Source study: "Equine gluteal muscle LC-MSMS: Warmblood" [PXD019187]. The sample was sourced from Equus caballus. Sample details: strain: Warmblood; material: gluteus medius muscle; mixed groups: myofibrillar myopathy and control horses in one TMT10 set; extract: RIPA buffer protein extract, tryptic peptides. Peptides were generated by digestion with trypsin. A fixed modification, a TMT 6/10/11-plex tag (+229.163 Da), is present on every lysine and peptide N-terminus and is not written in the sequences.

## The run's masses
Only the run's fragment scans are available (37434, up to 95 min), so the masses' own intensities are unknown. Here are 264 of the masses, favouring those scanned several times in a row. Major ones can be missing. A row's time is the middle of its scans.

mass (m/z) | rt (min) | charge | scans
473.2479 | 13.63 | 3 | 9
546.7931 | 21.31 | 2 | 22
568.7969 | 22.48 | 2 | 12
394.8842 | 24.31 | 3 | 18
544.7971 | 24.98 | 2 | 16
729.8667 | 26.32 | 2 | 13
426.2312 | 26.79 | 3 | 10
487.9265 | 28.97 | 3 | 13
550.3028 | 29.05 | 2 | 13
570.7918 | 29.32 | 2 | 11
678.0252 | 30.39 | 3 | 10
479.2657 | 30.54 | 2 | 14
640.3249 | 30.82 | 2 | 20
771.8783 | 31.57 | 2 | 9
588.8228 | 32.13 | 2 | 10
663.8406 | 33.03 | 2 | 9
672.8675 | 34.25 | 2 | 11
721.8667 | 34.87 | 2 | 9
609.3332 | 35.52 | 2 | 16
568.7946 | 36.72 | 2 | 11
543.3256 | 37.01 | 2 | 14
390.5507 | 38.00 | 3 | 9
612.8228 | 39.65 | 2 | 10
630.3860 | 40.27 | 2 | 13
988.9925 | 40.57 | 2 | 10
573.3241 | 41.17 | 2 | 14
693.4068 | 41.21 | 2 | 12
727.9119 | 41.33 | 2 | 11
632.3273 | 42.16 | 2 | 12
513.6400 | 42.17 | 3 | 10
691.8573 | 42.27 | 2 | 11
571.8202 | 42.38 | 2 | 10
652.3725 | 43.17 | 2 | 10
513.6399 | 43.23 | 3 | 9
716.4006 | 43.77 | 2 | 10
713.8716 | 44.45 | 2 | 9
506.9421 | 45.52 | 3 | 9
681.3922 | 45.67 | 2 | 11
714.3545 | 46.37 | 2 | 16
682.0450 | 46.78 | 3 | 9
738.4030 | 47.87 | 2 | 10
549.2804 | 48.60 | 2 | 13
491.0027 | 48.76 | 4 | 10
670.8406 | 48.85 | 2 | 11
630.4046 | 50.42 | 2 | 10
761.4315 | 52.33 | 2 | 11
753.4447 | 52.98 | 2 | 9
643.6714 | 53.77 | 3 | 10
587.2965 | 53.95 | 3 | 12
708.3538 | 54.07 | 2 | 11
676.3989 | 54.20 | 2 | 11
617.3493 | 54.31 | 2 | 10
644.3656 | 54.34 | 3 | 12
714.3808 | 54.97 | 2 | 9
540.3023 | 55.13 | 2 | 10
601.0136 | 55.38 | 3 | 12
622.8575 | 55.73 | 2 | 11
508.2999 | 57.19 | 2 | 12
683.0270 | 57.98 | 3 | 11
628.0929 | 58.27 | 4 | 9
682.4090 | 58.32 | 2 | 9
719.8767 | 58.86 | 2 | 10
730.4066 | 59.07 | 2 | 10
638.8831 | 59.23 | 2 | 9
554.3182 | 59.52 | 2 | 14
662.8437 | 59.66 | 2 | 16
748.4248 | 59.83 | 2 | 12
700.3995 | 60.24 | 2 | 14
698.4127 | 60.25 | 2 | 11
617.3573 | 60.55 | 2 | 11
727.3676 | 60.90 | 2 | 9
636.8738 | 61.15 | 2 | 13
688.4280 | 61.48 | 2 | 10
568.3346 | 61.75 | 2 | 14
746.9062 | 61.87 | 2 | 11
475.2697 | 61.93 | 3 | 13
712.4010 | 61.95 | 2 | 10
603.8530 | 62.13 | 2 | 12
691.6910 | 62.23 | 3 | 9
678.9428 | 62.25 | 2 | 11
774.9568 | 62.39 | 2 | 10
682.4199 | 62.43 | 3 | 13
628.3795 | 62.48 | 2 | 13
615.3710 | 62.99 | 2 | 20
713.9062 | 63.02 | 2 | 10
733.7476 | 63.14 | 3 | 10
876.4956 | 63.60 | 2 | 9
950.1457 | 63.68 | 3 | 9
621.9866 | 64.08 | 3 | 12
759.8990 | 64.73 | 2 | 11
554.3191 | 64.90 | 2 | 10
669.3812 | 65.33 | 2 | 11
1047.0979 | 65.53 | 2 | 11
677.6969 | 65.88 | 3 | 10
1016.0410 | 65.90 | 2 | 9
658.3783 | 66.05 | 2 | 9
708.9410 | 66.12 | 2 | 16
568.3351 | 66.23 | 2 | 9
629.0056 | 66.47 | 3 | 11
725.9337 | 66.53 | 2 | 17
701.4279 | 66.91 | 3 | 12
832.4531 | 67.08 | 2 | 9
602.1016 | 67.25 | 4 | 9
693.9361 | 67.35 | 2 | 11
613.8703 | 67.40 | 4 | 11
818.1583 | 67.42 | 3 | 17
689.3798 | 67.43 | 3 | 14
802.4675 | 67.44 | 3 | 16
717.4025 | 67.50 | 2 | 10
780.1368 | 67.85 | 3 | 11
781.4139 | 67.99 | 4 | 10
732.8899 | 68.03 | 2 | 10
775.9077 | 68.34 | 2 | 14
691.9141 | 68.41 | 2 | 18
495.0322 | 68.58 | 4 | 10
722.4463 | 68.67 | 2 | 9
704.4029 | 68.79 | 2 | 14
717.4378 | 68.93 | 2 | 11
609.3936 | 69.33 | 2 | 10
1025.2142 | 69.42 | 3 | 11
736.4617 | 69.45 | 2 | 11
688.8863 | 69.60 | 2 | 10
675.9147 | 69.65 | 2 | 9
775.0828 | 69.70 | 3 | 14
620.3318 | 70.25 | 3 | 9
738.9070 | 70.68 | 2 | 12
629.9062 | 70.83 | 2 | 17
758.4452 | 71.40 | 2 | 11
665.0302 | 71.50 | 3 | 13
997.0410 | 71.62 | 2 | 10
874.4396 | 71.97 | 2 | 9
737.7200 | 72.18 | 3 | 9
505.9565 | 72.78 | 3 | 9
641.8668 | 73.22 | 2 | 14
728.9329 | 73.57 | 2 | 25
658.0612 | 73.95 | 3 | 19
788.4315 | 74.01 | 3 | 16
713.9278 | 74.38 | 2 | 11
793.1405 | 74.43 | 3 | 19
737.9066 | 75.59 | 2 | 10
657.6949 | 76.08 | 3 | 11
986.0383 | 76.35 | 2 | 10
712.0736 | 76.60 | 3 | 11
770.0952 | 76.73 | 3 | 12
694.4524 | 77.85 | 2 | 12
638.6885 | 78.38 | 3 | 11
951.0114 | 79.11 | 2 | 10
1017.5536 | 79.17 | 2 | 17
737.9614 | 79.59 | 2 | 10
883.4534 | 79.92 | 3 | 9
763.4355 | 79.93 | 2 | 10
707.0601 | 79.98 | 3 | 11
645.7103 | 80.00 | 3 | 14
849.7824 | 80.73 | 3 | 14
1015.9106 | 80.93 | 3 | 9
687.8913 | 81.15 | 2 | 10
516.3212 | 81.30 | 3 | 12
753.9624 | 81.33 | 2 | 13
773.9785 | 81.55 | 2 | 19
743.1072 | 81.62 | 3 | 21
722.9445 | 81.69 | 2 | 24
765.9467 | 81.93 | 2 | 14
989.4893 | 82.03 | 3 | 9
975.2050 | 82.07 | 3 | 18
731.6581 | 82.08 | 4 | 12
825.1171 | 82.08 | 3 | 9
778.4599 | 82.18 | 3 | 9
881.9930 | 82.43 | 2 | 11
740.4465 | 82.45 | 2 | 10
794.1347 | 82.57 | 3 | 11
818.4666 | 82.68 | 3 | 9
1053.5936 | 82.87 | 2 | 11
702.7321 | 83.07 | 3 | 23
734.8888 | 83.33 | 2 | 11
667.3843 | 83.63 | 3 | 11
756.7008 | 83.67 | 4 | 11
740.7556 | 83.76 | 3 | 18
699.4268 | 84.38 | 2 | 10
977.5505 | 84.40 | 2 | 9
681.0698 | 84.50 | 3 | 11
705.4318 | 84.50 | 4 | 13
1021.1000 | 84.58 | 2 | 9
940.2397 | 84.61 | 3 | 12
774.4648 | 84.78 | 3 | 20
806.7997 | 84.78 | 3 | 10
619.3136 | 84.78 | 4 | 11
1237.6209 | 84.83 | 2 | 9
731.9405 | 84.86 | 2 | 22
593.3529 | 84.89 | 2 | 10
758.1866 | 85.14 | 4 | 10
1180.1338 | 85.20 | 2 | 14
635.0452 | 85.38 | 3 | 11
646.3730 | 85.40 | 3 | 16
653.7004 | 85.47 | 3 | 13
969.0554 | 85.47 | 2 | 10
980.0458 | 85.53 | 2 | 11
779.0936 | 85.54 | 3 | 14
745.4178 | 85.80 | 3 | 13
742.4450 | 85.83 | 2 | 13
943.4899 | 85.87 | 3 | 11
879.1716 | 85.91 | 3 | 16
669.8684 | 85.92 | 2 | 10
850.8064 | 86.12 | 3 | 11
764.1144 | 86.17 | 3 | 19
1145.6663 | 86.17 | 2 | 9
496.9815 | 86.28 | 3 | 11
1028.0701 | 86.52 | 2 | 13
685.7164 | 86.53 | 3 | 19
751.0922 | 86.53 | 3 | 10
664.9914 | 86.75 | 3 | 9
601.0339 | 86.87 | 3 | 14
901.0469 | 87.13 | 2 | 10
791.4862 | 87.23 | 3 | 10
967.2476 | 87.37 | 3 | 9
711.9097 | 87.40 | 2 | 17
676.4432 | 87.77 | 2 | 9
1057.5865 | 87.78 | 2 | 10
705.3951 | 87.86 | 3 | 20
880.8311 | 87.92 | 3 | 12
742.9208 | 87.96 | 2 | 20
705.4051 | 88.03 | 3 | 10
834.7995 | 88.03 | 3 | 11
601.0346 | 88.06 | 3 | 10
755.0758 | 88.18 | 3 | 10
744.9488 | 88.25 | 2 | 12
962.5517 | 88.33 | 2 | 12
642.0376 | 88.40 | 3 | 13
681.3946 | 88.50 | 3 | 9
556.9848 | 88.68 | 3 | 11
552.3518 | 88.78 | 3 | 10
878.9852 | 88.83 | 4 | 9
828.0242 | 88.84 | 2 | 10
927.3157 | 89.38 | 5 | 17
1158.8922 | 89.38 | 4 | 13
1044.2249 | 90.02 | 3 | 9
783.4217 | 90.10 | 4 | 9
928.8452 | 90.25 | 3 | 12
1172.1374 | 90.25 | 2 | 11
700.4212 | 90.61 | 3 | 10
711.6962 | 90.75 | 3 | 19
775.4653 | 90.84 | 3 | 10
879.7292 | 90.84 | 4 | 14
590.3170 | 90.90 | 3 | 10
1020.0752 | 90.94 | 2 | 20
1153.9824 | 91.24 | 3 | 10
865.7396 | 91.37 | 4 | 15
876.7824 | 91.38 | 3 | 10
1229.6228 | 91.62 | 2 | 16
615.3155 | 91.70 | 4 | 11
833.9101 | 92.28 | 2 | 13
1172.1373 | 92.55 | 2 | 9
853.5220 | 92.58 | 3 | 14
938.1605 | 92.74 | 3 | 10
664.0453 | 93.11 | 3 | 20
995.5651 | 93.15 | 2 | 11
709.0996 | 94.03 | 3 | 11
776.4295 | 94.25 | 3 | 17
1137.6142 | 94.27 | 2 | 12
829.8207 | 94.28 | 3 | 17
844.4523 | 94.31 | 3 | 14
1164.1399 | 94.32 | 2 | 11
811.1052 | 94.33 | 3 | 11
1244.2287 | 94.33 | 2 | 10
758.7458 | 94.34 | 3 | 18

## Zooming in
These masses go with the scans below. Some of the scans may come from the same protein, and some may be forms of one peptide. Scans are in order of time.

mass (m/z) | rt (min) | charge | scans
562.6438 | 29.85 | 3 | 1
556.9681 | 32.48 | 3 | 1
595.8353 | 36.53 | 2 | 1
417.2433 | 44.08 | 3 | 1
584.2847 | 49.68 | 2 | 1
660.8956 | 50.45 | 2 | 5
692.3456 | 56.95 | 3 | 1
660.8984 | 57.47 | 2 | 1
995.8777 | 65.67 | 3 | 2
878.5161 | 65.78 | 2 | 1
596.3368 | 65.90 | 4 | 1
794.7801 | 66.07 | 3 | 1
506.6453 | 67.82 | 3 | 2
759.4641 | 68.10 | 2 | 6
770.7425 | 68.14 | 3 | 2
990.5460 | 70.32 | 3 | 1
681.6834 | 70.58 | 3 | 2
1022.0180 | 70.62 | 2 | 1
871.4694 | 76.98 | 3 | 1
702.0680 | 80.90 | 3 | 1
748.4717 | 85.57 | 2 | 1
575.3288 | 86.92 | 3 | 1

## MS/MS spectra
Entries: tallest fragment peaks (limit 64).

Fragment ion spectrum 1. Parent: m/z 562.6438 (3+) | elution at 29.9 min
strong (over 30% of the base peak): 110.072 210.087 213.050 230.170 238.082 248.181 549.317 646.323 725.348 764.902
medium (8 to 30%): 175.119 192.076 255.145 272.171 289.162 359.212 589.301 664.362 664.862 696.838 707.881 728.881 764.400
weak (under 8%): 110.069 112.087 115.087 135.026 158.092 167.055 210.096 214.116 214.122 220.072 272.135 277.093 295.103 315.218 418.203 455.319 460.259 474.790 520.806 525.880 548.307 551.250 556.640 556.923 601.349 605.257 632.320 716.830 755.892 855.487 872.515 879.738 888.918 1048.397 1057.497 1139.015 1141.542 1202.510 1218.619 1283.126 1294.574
Candidate peptides:
1. ETEGPAGGEKPR - 0.99
Peak identities:
m/z 112.087: imm. R-NH3
m/z 158.092: y1-NH3
m/z 175.119: y1
m/z 230.170: whole tag
m/z 255.145: y2-NH3
m/z 272.171: y2
m/z 315.218: y3²⁺
m/z 359.212: b1
m/z 460.259: b2
m/z 520.806: y8²⁺
m/z 549.317: y9²⁺
m/z 556.640: prec-H2O³⁺
m/z 589.301: b3
m/z 601.349: internal GGEK
m/z 646.323: b4
m/z 664.362: y11²⁺
m/z 664.862: y11²⁺ M+1
m/z 707.881: b10²⁺
m/z 855.487: y6-NH3
m/z 872.515: y6
m/z 1057.497: b9

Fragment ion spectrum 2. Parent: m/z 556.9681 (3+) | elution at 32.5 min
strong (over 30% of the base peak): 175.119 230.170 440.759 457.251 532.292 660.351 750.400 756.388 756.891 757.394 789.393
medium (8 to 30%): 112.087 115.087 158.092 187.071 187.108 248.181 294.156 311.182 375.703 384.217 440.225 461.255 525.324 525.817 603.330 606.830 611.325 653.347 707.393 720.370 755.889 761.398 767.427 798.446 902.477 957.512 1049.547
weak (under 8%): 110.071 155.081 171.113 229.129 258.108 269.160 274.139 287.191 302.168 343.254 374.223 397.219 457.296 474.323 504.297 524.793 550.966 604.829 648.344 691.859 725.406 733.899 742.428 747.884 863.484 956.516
Candidate peptides:
1. GSSAAGELPGRPGAGR - 0.99
Peak identities:
m/z 112.087: imm. R-NH3
m/z 155.081: internal PG
m/z 158.092: y1-NH3
m/z 175.119: y1
m/z 187.071: internal GE
m/z 229.129: y5²⁺
m/z 230.170: whole tag
m/z 258.108: internal AGE
m/z 287.191: b1
m/z 311.182: internal PGR
m/z 374.223: b2
m/z 375.703: y8-NH3²⁺
m/z 384.217: y8²⁺
m/z 440.225: y5-NH3
m/z 440.759: y9²⁺
m/z 457.251: y5
m/z 461.255: b3
m/z 504.297: a4
m/z 532.292: b4
m/z 550.966: prec-H2O³⁺
m/z 603.330: b5
m/z 604.829: y13²⁺
m/z 606.830: b11²⁺
m/z 648.344: y14²⁺
m/z 653.347: y7-NH3
m/z 660.351: b6
m/z 691.859: y15²⁺
m/z 750.400: y8-NH3
m/z 761.398: a7
m/z 767.427: y8
m/z 789.393: b7
m/z 863.484: y9-NH3
m/z 902.477: b8
m/z 1049.547: y11-NH3

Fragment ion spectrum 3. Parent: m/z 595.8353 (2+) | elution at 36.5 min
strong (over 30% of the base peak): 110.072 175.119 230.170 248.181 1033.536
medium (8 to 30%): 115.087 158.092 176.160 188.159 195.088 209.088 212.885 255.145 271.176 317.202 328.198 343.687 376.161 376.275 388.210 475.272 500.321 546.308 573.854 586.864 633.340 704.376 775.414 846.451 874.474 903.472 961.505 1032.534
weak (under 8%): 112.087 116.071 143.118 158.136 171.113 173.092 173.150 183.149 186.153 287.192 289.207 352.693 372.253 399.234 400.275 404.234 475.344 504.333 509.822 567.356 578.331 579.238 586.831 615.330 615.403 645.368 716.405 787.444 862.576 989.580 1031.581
Candidate peptides:
1. SSAASAAAGLR - 0.99
Peak identities:
m/z 112.087: imm. R-NH3
m/z 158.092: y1-NH3
m/z 175.119: y1
m/z 230.170: whole tag
m/z 271.176: y2-NH3
m/z 289.207: a1
m/z 317.202: b1
m/z 328.198: y3-NH3
m/z 399.234: y4-NH3
m/z 404.234: b2
m/z 475.272: b3
m/z 546.308: b4
m/z 586.831: prec-H2O²⁺
m/z 615.330: b5-H2O
m/z 633.340: b5
m/z 645.368: y7
m/z 704.376: b6
m/z 716.405: y8
m/z 775.414: b7
m/z 787.444: y9
m/z 846.451: b8
m/z 874.474: y10
m/z 903.472: b9

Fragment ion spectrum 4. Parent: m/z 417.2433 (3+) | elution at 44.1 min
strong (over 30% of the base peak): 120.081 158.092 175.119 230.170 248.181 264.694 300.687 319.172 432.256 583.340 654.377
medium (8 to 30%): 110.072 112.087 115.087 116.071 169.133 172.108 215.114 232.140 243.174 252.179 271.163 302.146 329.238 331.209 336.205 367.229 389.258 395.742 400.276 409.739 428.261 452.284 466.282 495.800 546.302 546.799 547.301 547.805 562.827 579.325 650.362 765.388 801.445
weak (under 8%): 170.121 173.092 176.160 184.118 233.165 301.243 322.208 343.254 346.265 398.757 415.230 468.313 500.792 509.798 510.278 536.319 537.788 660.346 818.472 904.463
Candidate peptides:
1. VRDAFLSGR - 0.99
Peak identities:
m/z 112.087: imm. R-NH3
m/z 120.081: imm. F
m/z 158.092: y1-NH3
m/z 175.119: y1
m/z 215.114: y2-NH3
m/z 230.170: whole tag
m/z 232.140: y2
m/z 243.174: b2²⁺
m/z 300.687: b3²⁺
m/z 301.243: a1
m/z 302.146: y3-NH3
m/z 319.172: y3
m/z 329.238: b1
m/z 336.205: b4²⁺
m/z 409.739: b5²⁺
m/z 415.230: y4-NH3
m/z 432.256: y4
m/z 466.282: b6²⁺
m/z 468.313: b2-NH3
m/z 500.792: b7-H2O²⁺
m/z 509.798: b7²⁺
m/z 579.325: y5
m/z 583.340: b3-NH3
m/z 650.362: y6
m/z 654.377: b4-NH3
m/z 765.388: y7
m/z 801.445: b5-NH3
m/z 818.472: b5
m/z 904.463: y8-NH3

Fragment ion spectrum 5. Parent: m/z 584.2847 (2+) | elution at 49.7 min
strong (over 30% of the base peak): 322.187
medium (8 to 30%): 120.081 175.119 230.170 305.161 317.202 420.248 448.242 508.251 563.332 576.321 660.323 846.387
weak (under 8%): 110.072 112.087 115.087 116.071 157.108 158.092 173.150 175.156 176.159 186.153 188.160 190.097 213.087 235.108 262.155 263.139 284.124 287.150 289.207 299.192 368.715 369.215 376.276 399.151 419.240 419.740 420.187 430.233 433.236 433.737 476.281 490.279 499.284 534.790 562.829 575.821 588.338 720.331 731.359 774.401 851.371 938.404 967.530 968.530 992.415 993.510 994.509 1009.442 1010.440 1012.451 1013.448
Candidate peptides:
1. SMPDADFR - 0.99
Peak identities:
m/z 112.087: imm. R-NH3
m/z 120.081: imm. F
m/z 157.108: y1-H2O
m/z 158.092: y1-NH3
m/z 175.119: y1
m/z 213.087: internal PD
m/z 230.170: whole tag
m/z 284.124: internal PDA
m/z 289.207: a1
m/z 305.161: y2-NH3
m/z 317.202: b1
m/z 322.187: y2
m/z 399.151: internal PDAD
m/z 420.187: y3-NH3
m/z 420.248: a2
m/z 430.233: b2-H2O
m/z 448.242: b2
m/z 508.251: y4
m/z 660.323: b4
m/z 720.331: y6
m/z 731.359: b5
m/z 846.387: b6
m/z 851.371: y7

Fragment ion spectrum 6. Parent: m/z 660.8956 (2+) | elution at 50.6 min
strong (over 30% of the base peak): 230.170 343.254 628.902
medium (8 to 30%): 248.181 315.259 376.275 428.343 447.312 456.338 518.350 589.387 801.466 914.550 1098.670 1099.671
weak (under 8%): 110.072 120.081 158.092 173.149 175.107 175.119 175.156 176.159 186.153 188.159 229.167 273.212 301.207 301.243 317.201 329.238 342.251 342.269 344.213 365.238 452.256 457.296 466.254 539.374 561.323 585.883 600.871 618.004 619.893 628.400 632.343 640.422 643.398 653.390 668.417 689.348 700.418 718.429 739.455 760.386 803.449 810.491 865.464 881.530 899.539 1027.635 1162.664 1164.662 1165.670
Candidate peptides:
1. IIM(+15.99)EAAAK - 0.99
Peak identities:
m/z 230.170: whole tag
m/z 315.259: a1
m/z 343.254: b1
m/z 376.275: y1
m/z 428.343: a2
m/z 447.312: y2
m/z 456.338: b2
m/z 518.350: y3
m/z 539.374: b3-CH4SO
m/z 589.387: y4
m/z 628.902: prec-CH4SO²⁺
m/z 668.417: b4-CH4SO
m/z 700.418: y5-H2O
m/z 718.429: y5
m/z 739.455: b5-CH4SO
m/z 801.466: y6-CH4SO
m/z 803.449: b5
m/z 810.491: b6-CH4SO
m/z 865.464: y6
m/z 881.530: b7-CH4SO
m/z 914.550: y7-CH4SO

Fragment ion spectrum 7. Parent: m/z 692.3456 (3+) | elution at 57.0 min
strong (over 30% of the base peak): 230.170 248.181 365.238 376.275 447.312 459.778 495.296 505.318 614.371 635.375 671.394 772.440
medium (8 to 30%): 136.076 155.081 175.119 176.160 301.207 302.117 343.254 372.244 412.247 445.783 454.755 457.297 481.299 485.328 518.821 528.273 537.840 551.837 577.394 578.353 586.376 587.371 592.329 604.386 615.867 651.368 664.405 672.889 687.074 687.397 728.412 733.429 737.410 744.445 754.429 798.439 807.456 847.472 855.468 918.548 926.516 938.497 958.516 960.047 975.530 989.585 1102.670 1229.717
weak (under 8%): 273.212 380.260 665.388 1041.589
Candidate peptides:
1. AALEGTPGM(+15.99)M(+15.99)GYGMAK - 0.99
Peak identities:
m/z 136.076: imm. Y
m/z 230.170: whole tag
m/z 273.212: a1
m/z 301.207: b1
m/z 302.117: internal PGM(+15.99)
m/z 372.244: b2
m/z 376.275: y1
m/z 447.312: y2
m/z 485.328: b3
m/z 578.353: y3
m/z 586.376: a4
m/z 614.371: b4
m/z 635.375: y4
m/z 671.394: b5
m/z 744.445: a6
m/z 754.429: b6-H2O
m/z 772.440: b6
m/z 798.439: y5
m/z 926.516: b8
m/z 938.497: y7-CH4SO

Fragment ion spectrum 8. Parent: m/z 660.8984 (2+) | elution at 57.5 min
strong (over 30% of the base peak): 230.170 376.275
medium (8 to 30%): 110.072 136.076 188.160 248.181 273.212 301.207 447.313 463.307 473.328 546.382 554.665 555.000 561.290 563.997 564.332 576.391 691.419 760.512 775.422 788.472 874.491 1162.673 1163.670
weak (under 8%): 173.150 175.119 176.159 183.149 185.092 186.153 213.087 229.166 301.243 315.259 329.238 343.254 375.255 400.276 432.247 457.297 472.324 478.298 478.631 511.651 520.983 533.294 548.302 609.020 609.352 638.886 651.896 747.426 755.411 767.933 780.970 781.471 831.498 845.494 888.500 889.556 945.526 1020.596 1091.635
Candidate peptides:
1. AMETLVAK - 0.99
Peak identities:
m/z 230.170: whole tag
m/z 273.212: a1
m/z 301.207: b1
m/z 376.275: y1
m/z 432.247: b2
m/z 447.313: y2
m/z 533.294: a3
m/z 546.382: y3
m/z 561.290: b3
m/z 651.896: prec-H2O²⁺
m/z 747.426: a5
m/z 760.512: y5
m/z 775.422: b5
m/z 874.491: b6
m/z 889.556: y6
m/z 945.526: b7
m/z 1020.596: y7

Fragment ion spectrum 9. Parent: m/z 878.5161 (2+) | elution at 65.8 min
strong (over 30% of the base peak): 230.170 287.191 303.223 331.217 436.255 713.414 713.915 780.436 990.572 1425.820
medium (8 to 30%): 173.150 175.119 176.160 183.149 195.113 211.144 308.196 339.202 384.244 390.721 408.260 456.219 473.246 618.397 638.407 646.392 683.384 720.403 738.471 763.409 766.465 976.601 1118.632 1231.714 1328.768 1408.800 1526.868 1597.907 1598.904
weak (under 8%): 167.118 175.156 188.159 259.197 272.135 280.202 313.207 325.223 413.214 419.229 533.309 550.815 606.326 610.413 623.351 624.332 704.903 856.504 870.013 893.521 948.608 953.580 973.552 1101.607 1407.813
Candidate peptides:
1. TPPLQPLPPLPSNR - 0.99
Peak identities:
m/z 167.118: internal PP-CO
m/z 175.119: y1
m/z 183.149: internal PL-CO
m/z 195.113: internal PP
m/z 211.144: internal PL
m/z 230.170: whole tag
m/z 272.135: y2-NH3
m/z 303.223: a1
m/z 308.196: internal PPL
m/z 331.217: b1
m/z 339.202: internal PLQ
m/z 390.721: y7²⁺
m/z 436.255: internal PPLQ
m/z 456.219: y4-NH3
m/z 473.246: y4
m/z 533.309: internal PPLQP
m/z 550.815: y10-H2O²⁺
m/z 606.326: internal PPLPSN
m/z 610.413: a4
m/z 638.407: b4
m/z 646.392: internal PPLQPL
m/z 683.384: y6
m/z 704.903: y13-NH3²⁺
m/z 713.414: y13²⁺
m/z 713.915: y13²⁺ M+1
m/z 738.471: a5
m/z 763.409: y7-NH3
m/z 766.465: b5
m/z 780.436: y7
m/z 870.013: prec-NH3²⁺
m/z 893.521: y8
m/z 948.608: a7
m/z 973.552: y9-NH3
m/z 976.601: b7
m/z 990.572: y9
m/z 1101.607: y10-NH3
m/z 1118.632: y10
m/z 1231.714: y11
m/z 1328.768: y12
m/z 1407.813: y13-H2O
m/z 1408.800: y13-NH3
m/z 1425.820: y13

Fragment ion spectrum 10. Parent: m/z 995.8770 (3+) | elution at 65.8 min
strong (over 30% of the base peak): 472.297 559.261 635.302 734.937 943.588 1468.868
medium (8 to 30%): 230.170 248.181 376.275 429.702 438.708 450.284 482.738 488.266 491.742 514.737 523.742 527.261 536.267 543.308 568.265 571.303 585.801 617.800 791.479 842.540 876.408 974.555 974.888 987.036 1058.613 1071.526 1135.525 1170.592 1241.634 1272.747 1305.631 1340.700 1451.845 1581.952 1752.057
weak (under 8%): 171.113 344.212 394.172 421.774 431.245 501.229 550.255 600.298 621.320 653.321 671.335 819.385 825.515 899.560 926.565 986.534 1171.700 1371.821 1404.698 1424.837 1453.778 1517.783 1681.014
Candidate peptides:
1. NSGM(+15.99)PSGSTAVAVLPVTLDTPVNRK - 0.99
Peak identities:
m/z 171.113: internal AV
m/z 230.170: whole tag
m/z 344.212: b1
m/z 376.275: y1
m/z 421.774: y5²⁺
m/z 431.245: b2
m/z 472.297: y6²⁺
m/z 488.266: b3
m/z 501.229: internal PSGSTA
m/z 571.303: b4-CH4SO
m/z 635.302: b4
m/z 734.937: y11²⁺
m/z 791.479: y12²⁺
m/z 819.385: b6
m/z 825.515: y5-NH3
m/z 842.540: y5
m/z 876.408: b7
m/z 926.565: y6-NH3
m/z 943.588: y6
m/z 974.555: prec-CH4SO³⁺
m/z 974.888: prec-CH4SO³⁺ M+1
m/z 1058.613: y7
m/z 1071.526: b10-CH4SO
m/z 1135.525: b10
m/z 1170.592: b11-CH4SO
m/z 1171.700: y8
m/z 1241.634: b12-CH4SO
m/z 1272.747: y9
m/z 1305.631: b12
m/z 1340.700: b13-CH4SO
m/z 1371.821: y10
m/z 1404.698: b13
m/z 1451.845: y11-NH3
m/z 1453.778: b14-CH4SO
m/z 1468.868: y11
m/z 1517.783: b14
m/z 1581.952: y12
m/z 1681.014: y13
m/z 1752.057: y14

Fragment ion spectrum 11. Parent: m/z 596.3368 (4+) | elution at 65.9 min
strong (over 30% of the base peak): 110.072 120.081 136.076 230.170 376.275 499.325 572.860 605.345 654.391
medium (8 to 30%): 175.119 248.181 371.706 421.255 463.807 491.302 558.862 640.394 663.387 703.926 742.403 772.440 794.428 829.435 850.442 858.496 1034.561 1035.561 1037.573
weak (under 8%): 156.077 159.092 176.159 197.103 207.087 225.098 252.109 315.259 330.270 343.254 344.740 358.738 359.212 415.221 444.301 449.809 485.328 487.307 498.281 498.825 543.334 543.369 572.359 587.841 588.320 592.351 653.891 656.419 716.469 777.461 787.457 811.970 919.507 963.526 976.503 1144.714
Candidate peptides:
1. EKPLAFYVFSHNDK - 0.99
Peak identities:
m/z 110.072: imm. H
m/z 120.081: imm. F
m/z 136.076: imm. Y
m/z 197.103: internal SH-CO
m/z 207.087: internal SH-H2O
m/z 225.098: internal SH
m/z 230.170: whole tag
m/z 252.109: internal HN
m/z 358.738: b2²⁺
m/z 359.212: b1
m/z 371.706: y4²⁺
m/z 376.275: y1
m/z 415.221: y5²⁺
m/z 463.807: b4²⁺
m/z 491.302: y2
m/z 499.325: b5²⁺
m/z 572.860: b6²⁺
m/z 588.320: y3-NH3
m/z 605.345: y3
m/z 654.391: b7²⁺
m/z 703.926: b8²⁺
m/z 716.469: b2
m/z 742.403: y4
m/z 777.461: b9²⁺
m/z 811.970: b10-H2O²⁺
m/z 829.435: y5
m/z 976.503: y6
m/z 1144.714: b6
Likely interfering peptide: LTVNDFVR, 2+, precursor 596.84. Ions: y1 175.119, y3 421.255, b2 444.301, b3 543.369, b5 772.440, y7 850.442, b6 919.507

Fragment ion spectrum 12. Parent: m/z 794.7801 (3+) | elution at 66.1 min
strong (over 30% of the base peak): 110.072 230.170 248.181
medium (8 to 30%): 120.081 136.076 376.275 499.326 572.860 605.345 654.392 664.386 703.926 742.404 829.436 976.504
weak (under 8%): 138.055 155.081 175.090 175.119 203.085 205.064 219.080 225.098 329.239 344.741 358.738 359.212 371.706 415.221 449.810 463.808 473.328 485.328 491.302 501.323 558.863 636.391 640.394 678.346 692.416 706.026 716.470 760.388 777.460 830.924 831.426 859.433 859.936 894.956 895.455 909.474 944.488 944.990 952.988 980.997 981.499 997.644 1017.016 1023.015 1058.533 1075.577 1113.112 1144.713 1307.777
Same neutral mass as scan 11, in a different charge state and at about the same time. Shared peaks include scan 11's y1, y2, y3, y4, y4²⁺, y5, y5²⁺ and y6.
Candidate peptides:
1. EKPLAFYVFSHNDK - 0.99
Peak identities:
m/z 110.072: imm. H
m/z 120.081: imm. F
m/z 136.076: imm. Y
m/z 225.098: internal SH
m/z 230.170: whole tag
m/z 358.738: b2²⁺
m/z 359.212: b1
m/z 371.706: y4²⁺
m/z 376.275: y1
m/z 415.221: y5²⁺
m/z 463.808: b4²⁺
m/z 491.302: y2
m/z 499.326: b5²⁺
m/z 572.860: b6²⁺
m/z 605.345: y3
m/z 654.392: b7²⁺
m/z 703.926: b8²⁺
m/z 716.470: b2
m/z 742.404: y4
m/z 777.460: b9²⁺
m/z 829.436: y5
m/z 976.504: y6
m/z 997.644: b5
m/z 1075.577: y7
m/z 1144.713: b6
m/z 1307.777: b7

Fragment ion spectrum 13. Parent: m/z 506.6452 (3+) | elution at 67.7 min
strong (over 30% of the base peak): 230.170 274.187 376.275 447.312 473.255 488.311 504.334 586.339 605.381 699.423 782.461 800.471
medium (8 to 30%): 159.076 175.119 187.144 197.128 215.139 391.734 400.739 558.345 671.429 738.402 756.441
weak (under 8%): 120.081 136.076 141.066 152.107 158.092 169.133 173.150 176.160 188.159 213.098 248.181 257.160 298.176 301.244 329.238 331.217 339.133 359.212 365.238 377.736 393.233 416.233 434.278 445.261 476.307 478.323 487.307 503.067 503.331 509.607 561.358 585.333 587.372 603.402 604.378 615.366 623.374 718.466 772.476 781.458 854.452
Candidate peptides:
1. EGGLLTLTGAK - 0.99
Peak identities:
m/z 141.066: internal TG-H2O
m/z 159.076: internal TG
m/z 187.144: internal LT-CO
m/z 197.128: internal LT-H2O
m/z 215.139: internal LT
m/z 230.170: whole tag
m/z 331.217: a1
m/z 359.212: b1
m/z 376.275: y1
m/z 416.233: b2
m/z 445.261: a3
m/z 447.312: y2
m/z 473.255: b3
m/z 487.307: y3-NH3
m/z 504.334: y3
m/z 558.345: a4
m/z 586.339: b4
m/z 587.372: y4-H2O
m/z 605.381: y4
m/z 671.429: a5
m/z 699.423: b5
m/z 718.466: y5
m/z 772.476: a6
m/z 782.461: b6-H2O
m/z 800.471: b6

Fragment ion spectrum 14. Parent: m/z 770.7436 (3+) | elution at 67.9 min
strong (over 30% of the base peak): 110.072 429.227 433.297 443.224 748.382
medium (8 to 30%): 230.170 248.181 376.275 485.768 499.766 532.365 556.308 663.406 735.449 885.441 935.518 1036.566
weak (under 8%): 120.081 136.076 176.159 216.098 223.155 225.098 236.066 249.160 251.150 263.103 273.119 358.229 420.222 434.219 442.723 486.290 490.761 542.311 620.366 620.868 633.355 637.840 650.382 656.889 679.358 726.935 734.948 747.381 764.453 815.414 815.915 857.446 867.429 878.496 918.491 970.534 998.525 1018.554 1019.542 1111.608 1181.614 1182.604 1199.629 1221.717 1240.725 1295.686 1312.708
Candidate peptides:
1. QQFDHILYTGNTMVGK - 0.99
Peak identities:
m/z 110.072: imm. H
m/z 120.081: imm. F
m/z 136.076: imm. Y
m/z 216.098: internal NT
m/z 223.155: internal HI-CO
m/z 230.170: whole tag
m/z 251.150: internal HI
m/z 263.103: internal FD
m/z 273.119: internal TGN
m/z 358.229: b1
m/z 376.275: y1
m/z 433.297: y2
m/z 434.219: b5-H2O²⁺
m/z 443.224: b5²⁺
m/z 486.290: b2
m/z 490.761: b6-H2O²⁺
m/z 499.766: b6²⁺
m/z 532.365: y3
m/z 556.308: b7²⁺
m/z 633.355: b3
m/z 637.840: b8²⁺
m/z 663.406: y4
m/z 679.358: b9-H2O²⁺
m/z 748.382: b4
m/z 764.453: y5
m/z 815.414: b12-H2O²⁺
m/z 815.915: b12-H2O²⁺ M+1
m/z 857.446: a5
m/z 867.429: b5-H2O
m/z 878.496: y6
m/z 885.441: b5
m/z 918.491: y7-NH3
m/z 935.518: y7
m/z 970.534: a6
m/z 998.525: b6
m/z 1018.554: y8-H2O
m/z 1019.542: y8-NH3
m/z 1036.566: y8
m/z 1111.608: b7
m/z 1181.614: y9-H2O
m/z 1182.604: y9-NH3
m/z 1199.629: y9
m/z 1295.686: y10-NH3
m/z 1312.708: y10

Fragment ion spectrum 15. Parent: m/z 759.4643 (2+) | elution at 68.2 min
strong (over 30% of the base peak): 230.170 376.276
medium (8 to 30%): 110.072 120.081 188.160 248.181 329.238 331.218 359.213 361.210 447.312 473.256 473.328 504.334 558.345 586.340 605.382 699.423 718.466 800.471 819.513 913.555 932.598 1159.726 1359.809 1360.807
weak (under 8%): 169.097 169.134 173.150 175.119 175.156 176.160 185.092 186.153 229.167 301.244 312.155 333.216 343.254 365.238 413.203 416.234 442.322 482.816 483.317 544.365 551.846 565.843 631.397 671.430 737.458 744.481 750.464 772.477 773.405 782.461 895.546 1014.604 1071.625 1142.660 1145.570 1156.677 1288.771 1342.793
The same neutral mass as scan 13, in a different charge state. The peaks in common include that scan's b4, b5, b6, y1, y2, y3, y4 and y5.
Candidate peptides:
1. EGGLLTLTGAK - 0.99
Peak identities:
m/z 230.170: whole tag
m/z 331.218: a1
m/z 359.213: b1
m/z 376.276: y1
m/z 416.234: b2
m/z 447.312: y2
m/z 473.256: b3
m/z 504.334: y3
m/z 558.345: a4
m/z 586.340: b4
m/z 605.382: y4
m/z 671.430: a5
m/z 699.423: b5
m/z 718.466: y5
m/z 750.464: prec-H2O²⁺
m/z 772.477: a6
m/z 782.461: b6-H2O
m/z 800.471: b6
m/z 819.513: y6
m/z 895.546: b7-H2O
m/z 913.555: b7
m/z 932.598: y7
m/z 1014.604: b8
m/z 1071.625: b9
m/z 1142.660: b10
m/z 1159.726: y10

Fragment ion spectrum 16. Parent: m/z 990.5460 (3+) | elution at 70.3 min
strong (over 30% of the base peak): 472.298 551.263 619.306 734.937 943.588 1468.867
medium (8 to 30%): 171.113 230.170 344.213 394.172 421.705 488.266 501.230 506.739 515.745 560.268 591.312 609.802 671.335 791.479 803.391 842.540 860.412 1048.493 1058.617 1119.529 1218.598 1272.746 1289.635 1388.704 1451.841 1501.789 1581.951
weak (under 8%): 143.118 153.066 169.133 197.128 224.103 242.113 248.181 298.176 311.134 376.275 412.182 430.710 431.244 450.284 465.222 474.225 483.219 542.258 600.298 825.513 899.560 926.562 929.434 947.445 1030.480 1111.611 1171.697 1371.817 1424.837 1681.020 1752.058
Compared with scan 10, this peptide measures about 15.99 Da lighter. The peaks in common include scan 10's y9, y10, y11, y11²⁺, y12, y12²⁺, y13 and y14. Shifted by that mass: that scan's b4 to 619.306, b6 to 803.391, b7 to 860.412, b10 to 1119.529, b12 to 1289.635.
Candidate peptides:
1. NSGMPSGSTAVAVLPVTLDTPVNRK - 0.99
Peak identities:
m/z 143.118: internal AV-CO
m/z 169.133: internal PV-CO
m/z 171.113: internal AV
m/z 197.128: internal PV
m/z 224.103: internal PSG-H2O
m/z 230.170: whole tag
m/z 242.113: internal PSG
m/z 298.176: internal PVT
m/z 344.213: b1
m/z 376.275: y1
m/z 431.244: b2
m/z 472.298: y6²⁺
m/z 488.266: b3
m/z 501.230: internal PSGSTA
m/z 591.312: a4
m/z 619.306: b4
m/z 734.937: y11²⁺
m/z 791.479: y12²⁺
m/z 803.391: b6
m/z 825.513: y5-NH3
m/z 842.540: y5
m/z 860.412: b7
m/z 926.562: y6-NH3
m/z 929.434: b8-H2O
m/z 943.588: y6
m/z 947.445: b8
m/z 1030.480: b9-H2O
m/z 1048.493: b9
m/z 1058.617: y7
m/z 1119.529: b10
m/z 1171.697: y8
m/z 1218.598: b11
m/z 1272.746: y9
m/z 1289.635: b12
m/z 1371.817: y10
m/z 1388.704: b13
m/z 1451.841: y11-NH3
m/z 1468.867: y11
m/z 1501.789: b14
m/z 1581.951: y12
m/z 1681.020: y13
m/z 1752.058: y14

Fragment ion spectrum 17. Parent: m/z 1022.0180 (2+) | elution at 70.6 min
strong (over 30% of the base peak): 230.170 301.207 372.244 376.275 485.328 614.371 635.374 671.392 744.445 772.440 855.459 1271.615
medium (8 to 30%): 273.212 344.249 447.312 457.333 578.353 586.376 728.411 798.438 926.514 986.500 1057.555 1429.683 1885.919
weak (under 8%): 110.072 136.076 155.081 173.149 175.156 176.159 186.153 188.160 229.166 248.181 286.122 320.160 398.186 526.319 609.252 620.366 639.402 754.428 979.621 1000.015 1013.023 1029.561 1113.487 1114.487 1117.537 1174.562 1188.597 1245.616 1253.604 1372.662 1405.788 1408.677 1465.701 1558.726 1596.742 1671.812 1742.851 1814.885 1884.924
Against scan 7, this peptide measures about 31.99 Da lighter. The peaks in common include that scan's b5, b6, b8, y1, y2, y3, y4 and y5.
Candidate peptides:
1. AALEGTPGMMGYGMAK - 0.99
Peak identities:
m/z 136.076: imm. Y
m/z 155.081: internal PG
m/z 230.170: whole tag
m/z 273.212: a1
m/z 286.122: internal PGM
m/z 301.207: b1
m/z 344.249: a2
m/z 372.244: b2
m/z 376.275: y1
m/z 447.312: y2
m/z 457.333: a3
m/z 485.328: b3
m/z 578.353: y3
m/z 586.376: a4
m/z 614.371: b4
m/z 635.374: y4
m/z 671.392: b5
m/z 744.445: a6
m/z 754.428: b6-H2O
m/z 772.440: b6
m/z 798.438: y5
m/z 855.459: y6
m/z 926.514: b8
m/z 986.500: y7
m/z 1013.023: prec-H2O²⁺
m/z 1029.561: a9
m/z 1057.555: b9
m/z 1117.537: y8
m/z 1174.562: y9
m/z 1188.597: b10
m/z 1245.616: b11
m/z 1271.615: y10
m/z 1372.662: y11
m/z 1408.677: b12
m/z 1429.683: y12
m/z 1465.701: b13
m/z 1558.726: y13
m/z 1596.742: b14
m/z 1671.812: y14
m/z 1742.851: y15

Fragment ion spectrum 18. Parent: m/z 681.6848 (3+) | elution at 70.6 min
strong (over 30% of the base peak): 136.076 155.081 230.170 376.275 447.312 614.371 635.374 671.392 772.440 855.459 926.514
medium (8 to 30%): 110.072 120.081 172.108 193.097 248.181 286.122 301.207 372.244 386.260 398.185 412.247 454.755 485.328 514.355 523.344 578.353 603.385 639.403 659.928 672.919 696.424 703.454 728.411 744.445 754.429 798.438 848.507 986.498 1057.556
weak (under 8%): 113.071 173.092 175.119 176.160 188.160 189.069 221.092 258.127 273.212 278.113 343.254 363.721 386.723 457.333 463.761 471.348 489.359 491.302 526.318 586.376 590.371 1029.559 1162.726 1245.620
The same neutral mass as scan 17, at another charge and at about the same time. The peaks in common include scan 17's b11, y1, y2, y3, y4, y5, y6 and y7.
Candidate peptides:
1. AALEGTPGMMGYGMAK - 0.99
Peak identities:
m/z 136.076: imm. Y
m/z 155.081: internal PG
m/z 189.069: internal GM
m/z 193.097: internal GY-CO
m/z 221.092: internal GY
m/z 230.170: whole tag
m/z 273.212: a1
m/z 278.113: internal GYG
m/z 286.122: internal PGM
m/z 301.207: b1
m/z 372.244: b2
m/z 376.275: y1
m/z 447.312: y2
m/z 457.333: a3
m/z 485.328: b3
m/z 578.353: y3
m/z 586.376: a4
m/z 614.371: b4
m/z 635.374: y4
m/z 671.392: b5
m/z 744.445: a6
m/z 754.429: b6-H2O
m/z 772.440: b6
m/z 798.438: y5
m/z 855.459: y6
m/z 926.514: b8
m/z 986.498: y7
m/z 1029.559: a9
m/z 1057.556: b9
m/z 1245.620: b11

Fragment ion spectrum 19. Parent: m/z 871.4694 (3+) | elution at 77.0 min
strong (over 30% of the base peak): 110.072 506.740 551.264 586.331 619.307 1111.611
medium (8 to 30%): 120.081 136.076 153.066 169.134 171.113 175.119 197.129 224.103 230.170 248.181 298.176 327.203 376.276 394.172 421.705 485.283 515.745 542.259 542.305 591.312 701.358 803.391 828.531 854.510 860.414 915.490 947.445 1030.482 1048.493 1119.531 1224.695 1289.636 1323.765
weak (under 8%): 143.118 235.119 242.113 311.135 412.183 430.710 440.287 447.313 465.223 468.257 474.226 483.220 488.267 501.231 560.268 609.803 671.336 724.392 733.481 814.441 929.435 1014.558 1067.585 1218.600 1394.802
Compared with scan 16, the neutral mass is about 357.23 Da lighter. Recurring here: that scan's b4, b6, b7, b8, b9, b10, b11 and b12. Shifted by that mass: scan 16's y12 to 1224.695 (y11 here), y13 to 1323.765 (y12 here), y14 to 1394.802 (y13 here).
Candidate peptides:
1. NSGMPSGSTAVAVLPVTLDTPVNR - 0.99
Peak identities:
m/z 143.118: internal AV-CO
m/z 169.134: internal PV-CO
m/z 171.113: internal AV
m/z 175.119: y1
m/z 197.129: internal PV
m/z 224.103: internal PSG-H2O
m/z 230.170: whole tag
m/z 242.113: internal PSG
m/z 298.176: internal PVT
m/z 468.257: y4-NH3
m/z 485.283: y4
m/z 488.267: b3
m/z 501.231: internal PSGSTA
m/z 586.331: y5
m/z 591.312: a4
m/z 619.307: b4
m/z 701.358: y6
m/z 803.391: b6
m/z 814.441: y7
m/z 860.414: b7
m/z 915.490: y8
m/z 929.435: b8-H2O
m/z 947.445: b8
m/z 1014.558: y9
m/z 1030.482: b9-H2O
m/z 1048.493: b9
m/z 1111.611: y10
m/z 1119.531: b10
m/z 1218.600: b11
m/z 1224.695: y11
m/z 1289.636: b12
m/z 1323.765: y12
m/z 1394.802: y13

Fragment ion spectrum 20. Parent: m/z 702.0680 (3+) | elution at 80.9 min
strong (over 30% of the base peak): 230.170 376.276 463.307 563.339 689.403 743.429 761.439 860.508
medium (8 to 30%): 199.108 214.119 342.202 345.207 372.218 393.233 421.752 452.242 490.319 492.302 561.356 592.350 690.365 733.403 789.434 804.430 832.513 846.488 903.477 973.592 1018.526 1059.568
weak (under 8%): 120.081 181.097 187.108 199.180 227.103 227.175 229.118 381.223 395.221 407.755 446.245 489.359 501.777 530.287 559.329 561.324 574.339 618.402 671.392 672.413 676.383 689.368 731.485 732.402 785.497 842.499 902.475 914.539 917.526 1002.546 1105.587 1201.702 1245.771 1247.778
Candidate peptides:
1. YVAPTVLIDVDPESK - 0.99
Peak identities:
m/z 181.097: internal PT-H2O
m/z 199.108: internal PT
m/z 199.180: internal LI-CO
m/z 227.103: internal PE
m/z 227.175: internal LI
m/z 229.118: internal ID
m/z 230.170: whole tag
m/z 342.202: internal LID
m/z 345.207: y4²⁺
m/z 376.276: y1
m/z 393.233: b1
m/z 463.307: y2
m/z 492.302: b2
m/z 563.339: b3
m/z 574.339: y3-H2O
m/z 592.350: y3
m/z 671.392: y4-H2O
m/z 689.403: y4
m/z 743.429: b5-H2O
m/z 761.439: b5
m/z 804.430: y5
m/z 832.513: a6
m/z 842.499: b6-H2O
m/z 860.508: b6
m/z 973.592: b7
m/z 1018.526: y7
m/z 1201.702: b9
Likely interfering peptide: SPFEVNVGMALGDANK, 3+, precursor 703.04. Ions: y2 490.319, b3 561.324, y3 561.356, y4 676.383, b4 690.365, y5 733.403, b5 789.434, y6 846.488, b6 903.477, y7 917.526, b7 1002.546, b8 1059.568, y9 1105.587

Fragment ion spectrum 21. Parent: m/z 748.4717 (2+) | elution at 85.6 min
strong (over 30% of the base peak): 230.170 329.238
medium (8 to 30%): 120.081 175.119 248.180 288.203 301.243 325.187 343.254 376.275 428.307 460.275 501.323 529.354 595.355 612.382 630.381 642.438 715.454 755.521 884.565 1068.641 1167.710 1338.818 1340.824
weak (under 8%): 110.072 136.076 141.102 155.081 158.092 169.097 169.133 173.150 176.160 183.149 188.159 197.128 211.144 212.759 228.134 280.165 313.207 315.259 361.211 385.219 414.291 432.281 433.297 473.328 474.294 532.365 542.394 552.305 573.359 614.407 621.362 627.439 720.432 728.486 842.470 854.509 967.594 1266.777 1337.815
Candidate peptides:
1. VVTLLEPLNLR - 0.99
Peak identities:
m/z 158.092: y1-NH3
m/z 175.119: y1
m/z 230.170: whole tag
m/z 288.203: y2
m/z 301.243: a1
m/z 325.187: internal PLN
m/z 329.238: b1
m/z 385.219: y3-NH3
m/z 428.307: b2
m/z 529.354: b3
m/z 595.355: y5-NH3
m/z 612.382: y5
m/z 642.438: b4
m/z 755.521: b5
m/z 854.509: y7
m/z 884.565: b6
m/z 967.594: y8
m/z 1068.641: y9
m/z 1167.710: y10

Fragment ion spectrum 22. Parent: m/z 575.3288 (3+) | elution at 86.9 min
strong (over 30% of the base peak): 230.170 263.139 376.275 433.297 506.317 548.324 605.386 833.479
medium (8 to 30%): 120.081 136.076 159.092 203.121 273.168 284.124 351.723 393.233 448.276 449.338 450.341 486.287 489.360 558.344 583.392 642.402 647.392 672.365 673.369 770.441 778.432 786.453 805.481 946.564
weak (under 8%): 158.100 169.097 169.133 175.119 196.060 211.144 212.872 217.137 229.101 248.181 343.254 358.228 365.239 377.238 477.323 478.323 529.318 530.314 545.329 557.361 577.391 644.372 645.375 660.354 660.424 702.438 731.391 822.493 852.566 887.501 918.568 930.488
Candidate peptides:
1. YIVPMLMVDGK - 0.99
Peak identities:
m/z 136.076: imm. Y
m/z 229.101: internal PM
m/z 230.170: whole tag
m/z 365.239: a1
m/z 376.275: y1
m/z 393.233: b1
m/z 433.297: y2
m/z 478.323: a2
m/z 506.317: b2
m/z 530.314: y3-H2O
m/z 548.324: y3
m/z 577.391: a3
m/z 605.386: b3
m/z 647.392: y4
m/z 702.438: b4
m/z 778.432: y5
m/z 805.481: a5
m/z 833.479: b5
m/z 918.568: a6
m/z 946.564: b6

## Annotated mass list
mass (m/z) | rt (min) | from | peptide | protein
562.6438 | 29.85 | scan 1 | ETEGPAGGEKPR | C4orf54
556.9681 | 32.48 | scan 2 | GSSAAGELPGRPGAGR | C4orf54
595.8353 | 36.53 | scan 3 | SSAASAAAGLR | C4orf54
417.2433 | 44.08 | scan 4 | VRDAFLSGR | ALDH3A2
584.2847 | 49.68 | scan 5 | SMPDADFR | QDPR
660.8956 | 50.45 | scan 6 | IIM(+15.99)EAAAK | ALDH3A2
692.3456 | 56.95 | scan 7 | AALEGTPGM(+15.99)M(+15.99)GYGMAK | QDPR
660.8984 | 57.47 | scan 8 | AMETLVAK | AKR1A1
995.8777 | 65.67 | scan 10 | NSGM(+15.99)PSGSTAVAVLPVTLDTPVNRK | QDPR
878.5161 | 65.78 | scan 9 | TPPLQPLPPLPSNR | C4orf54
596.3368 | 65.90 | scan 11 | EKPLAFYVFSHNDK | ALDH3A2
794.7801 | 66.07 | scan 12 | EKPLAFYVFSHNDK | ALDH3A2
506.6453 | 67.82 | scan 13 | EGGLLTLTGAK | QDPR
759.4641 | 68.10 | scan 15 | EGGLLTLTGAK | QDPR
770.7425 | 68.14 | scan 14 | QQFDHILYTGNTMVGK | ALDH3A2
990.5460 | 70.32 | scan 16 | NSGMPSGSTAVAVLPVTLDTPVNRK | QDPR
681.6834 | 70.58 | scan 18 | AALEGTPGMMGYGMAK | QDPR
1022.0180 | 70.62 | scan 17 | AALEGTPGMMGYGMAK | QDPR
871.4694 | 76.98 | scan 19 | NSGMPSGSTAVAVLPVTLDTPVNR | QDPR
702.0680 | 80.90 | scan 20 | YVAPTVLIDVDPESK | ALDH3A2
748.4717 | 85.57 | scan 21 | VVTLLEPLNLR | C4orf54
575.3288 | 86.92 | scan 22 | YIVPMLMVDGK | AKR1A1

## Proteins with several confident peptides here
- Scans 1, 2, 3, 9 and 21: 5 peptides of Chromosome 4 open reading frame 54 (C4orf54, A0A3Q2HZT9). These scans cover residues 679-689, 743-753, 845-856, 1380-1393 and 1475-1490 of its 1791 residues.
- Scans 4, 6, 11, 12, 14 and 20: 5 peptides of Aldehyde dehydrogenase (ALDH3A2, A0A3Q2HBG5). These scans cover residues 8-16, 176-199, 312-326 and 356-369 of its 524 residues.
- Scans 5, 7, 10, 13, 15, 16, 17, 18 and 19: 5 peptides of Dihydropteridine reductase (QDPR, A0A9L0TBN8). These scans cover residues 126-152 and 166-198 of its 223 residues.
- Scans 8 and 22: 2 peptides of Aldo-keto reductase family 1 member A1 (AKR1A1, K9K2L1). These scans cover residues 145-152 and 297-307 of its 324 residues.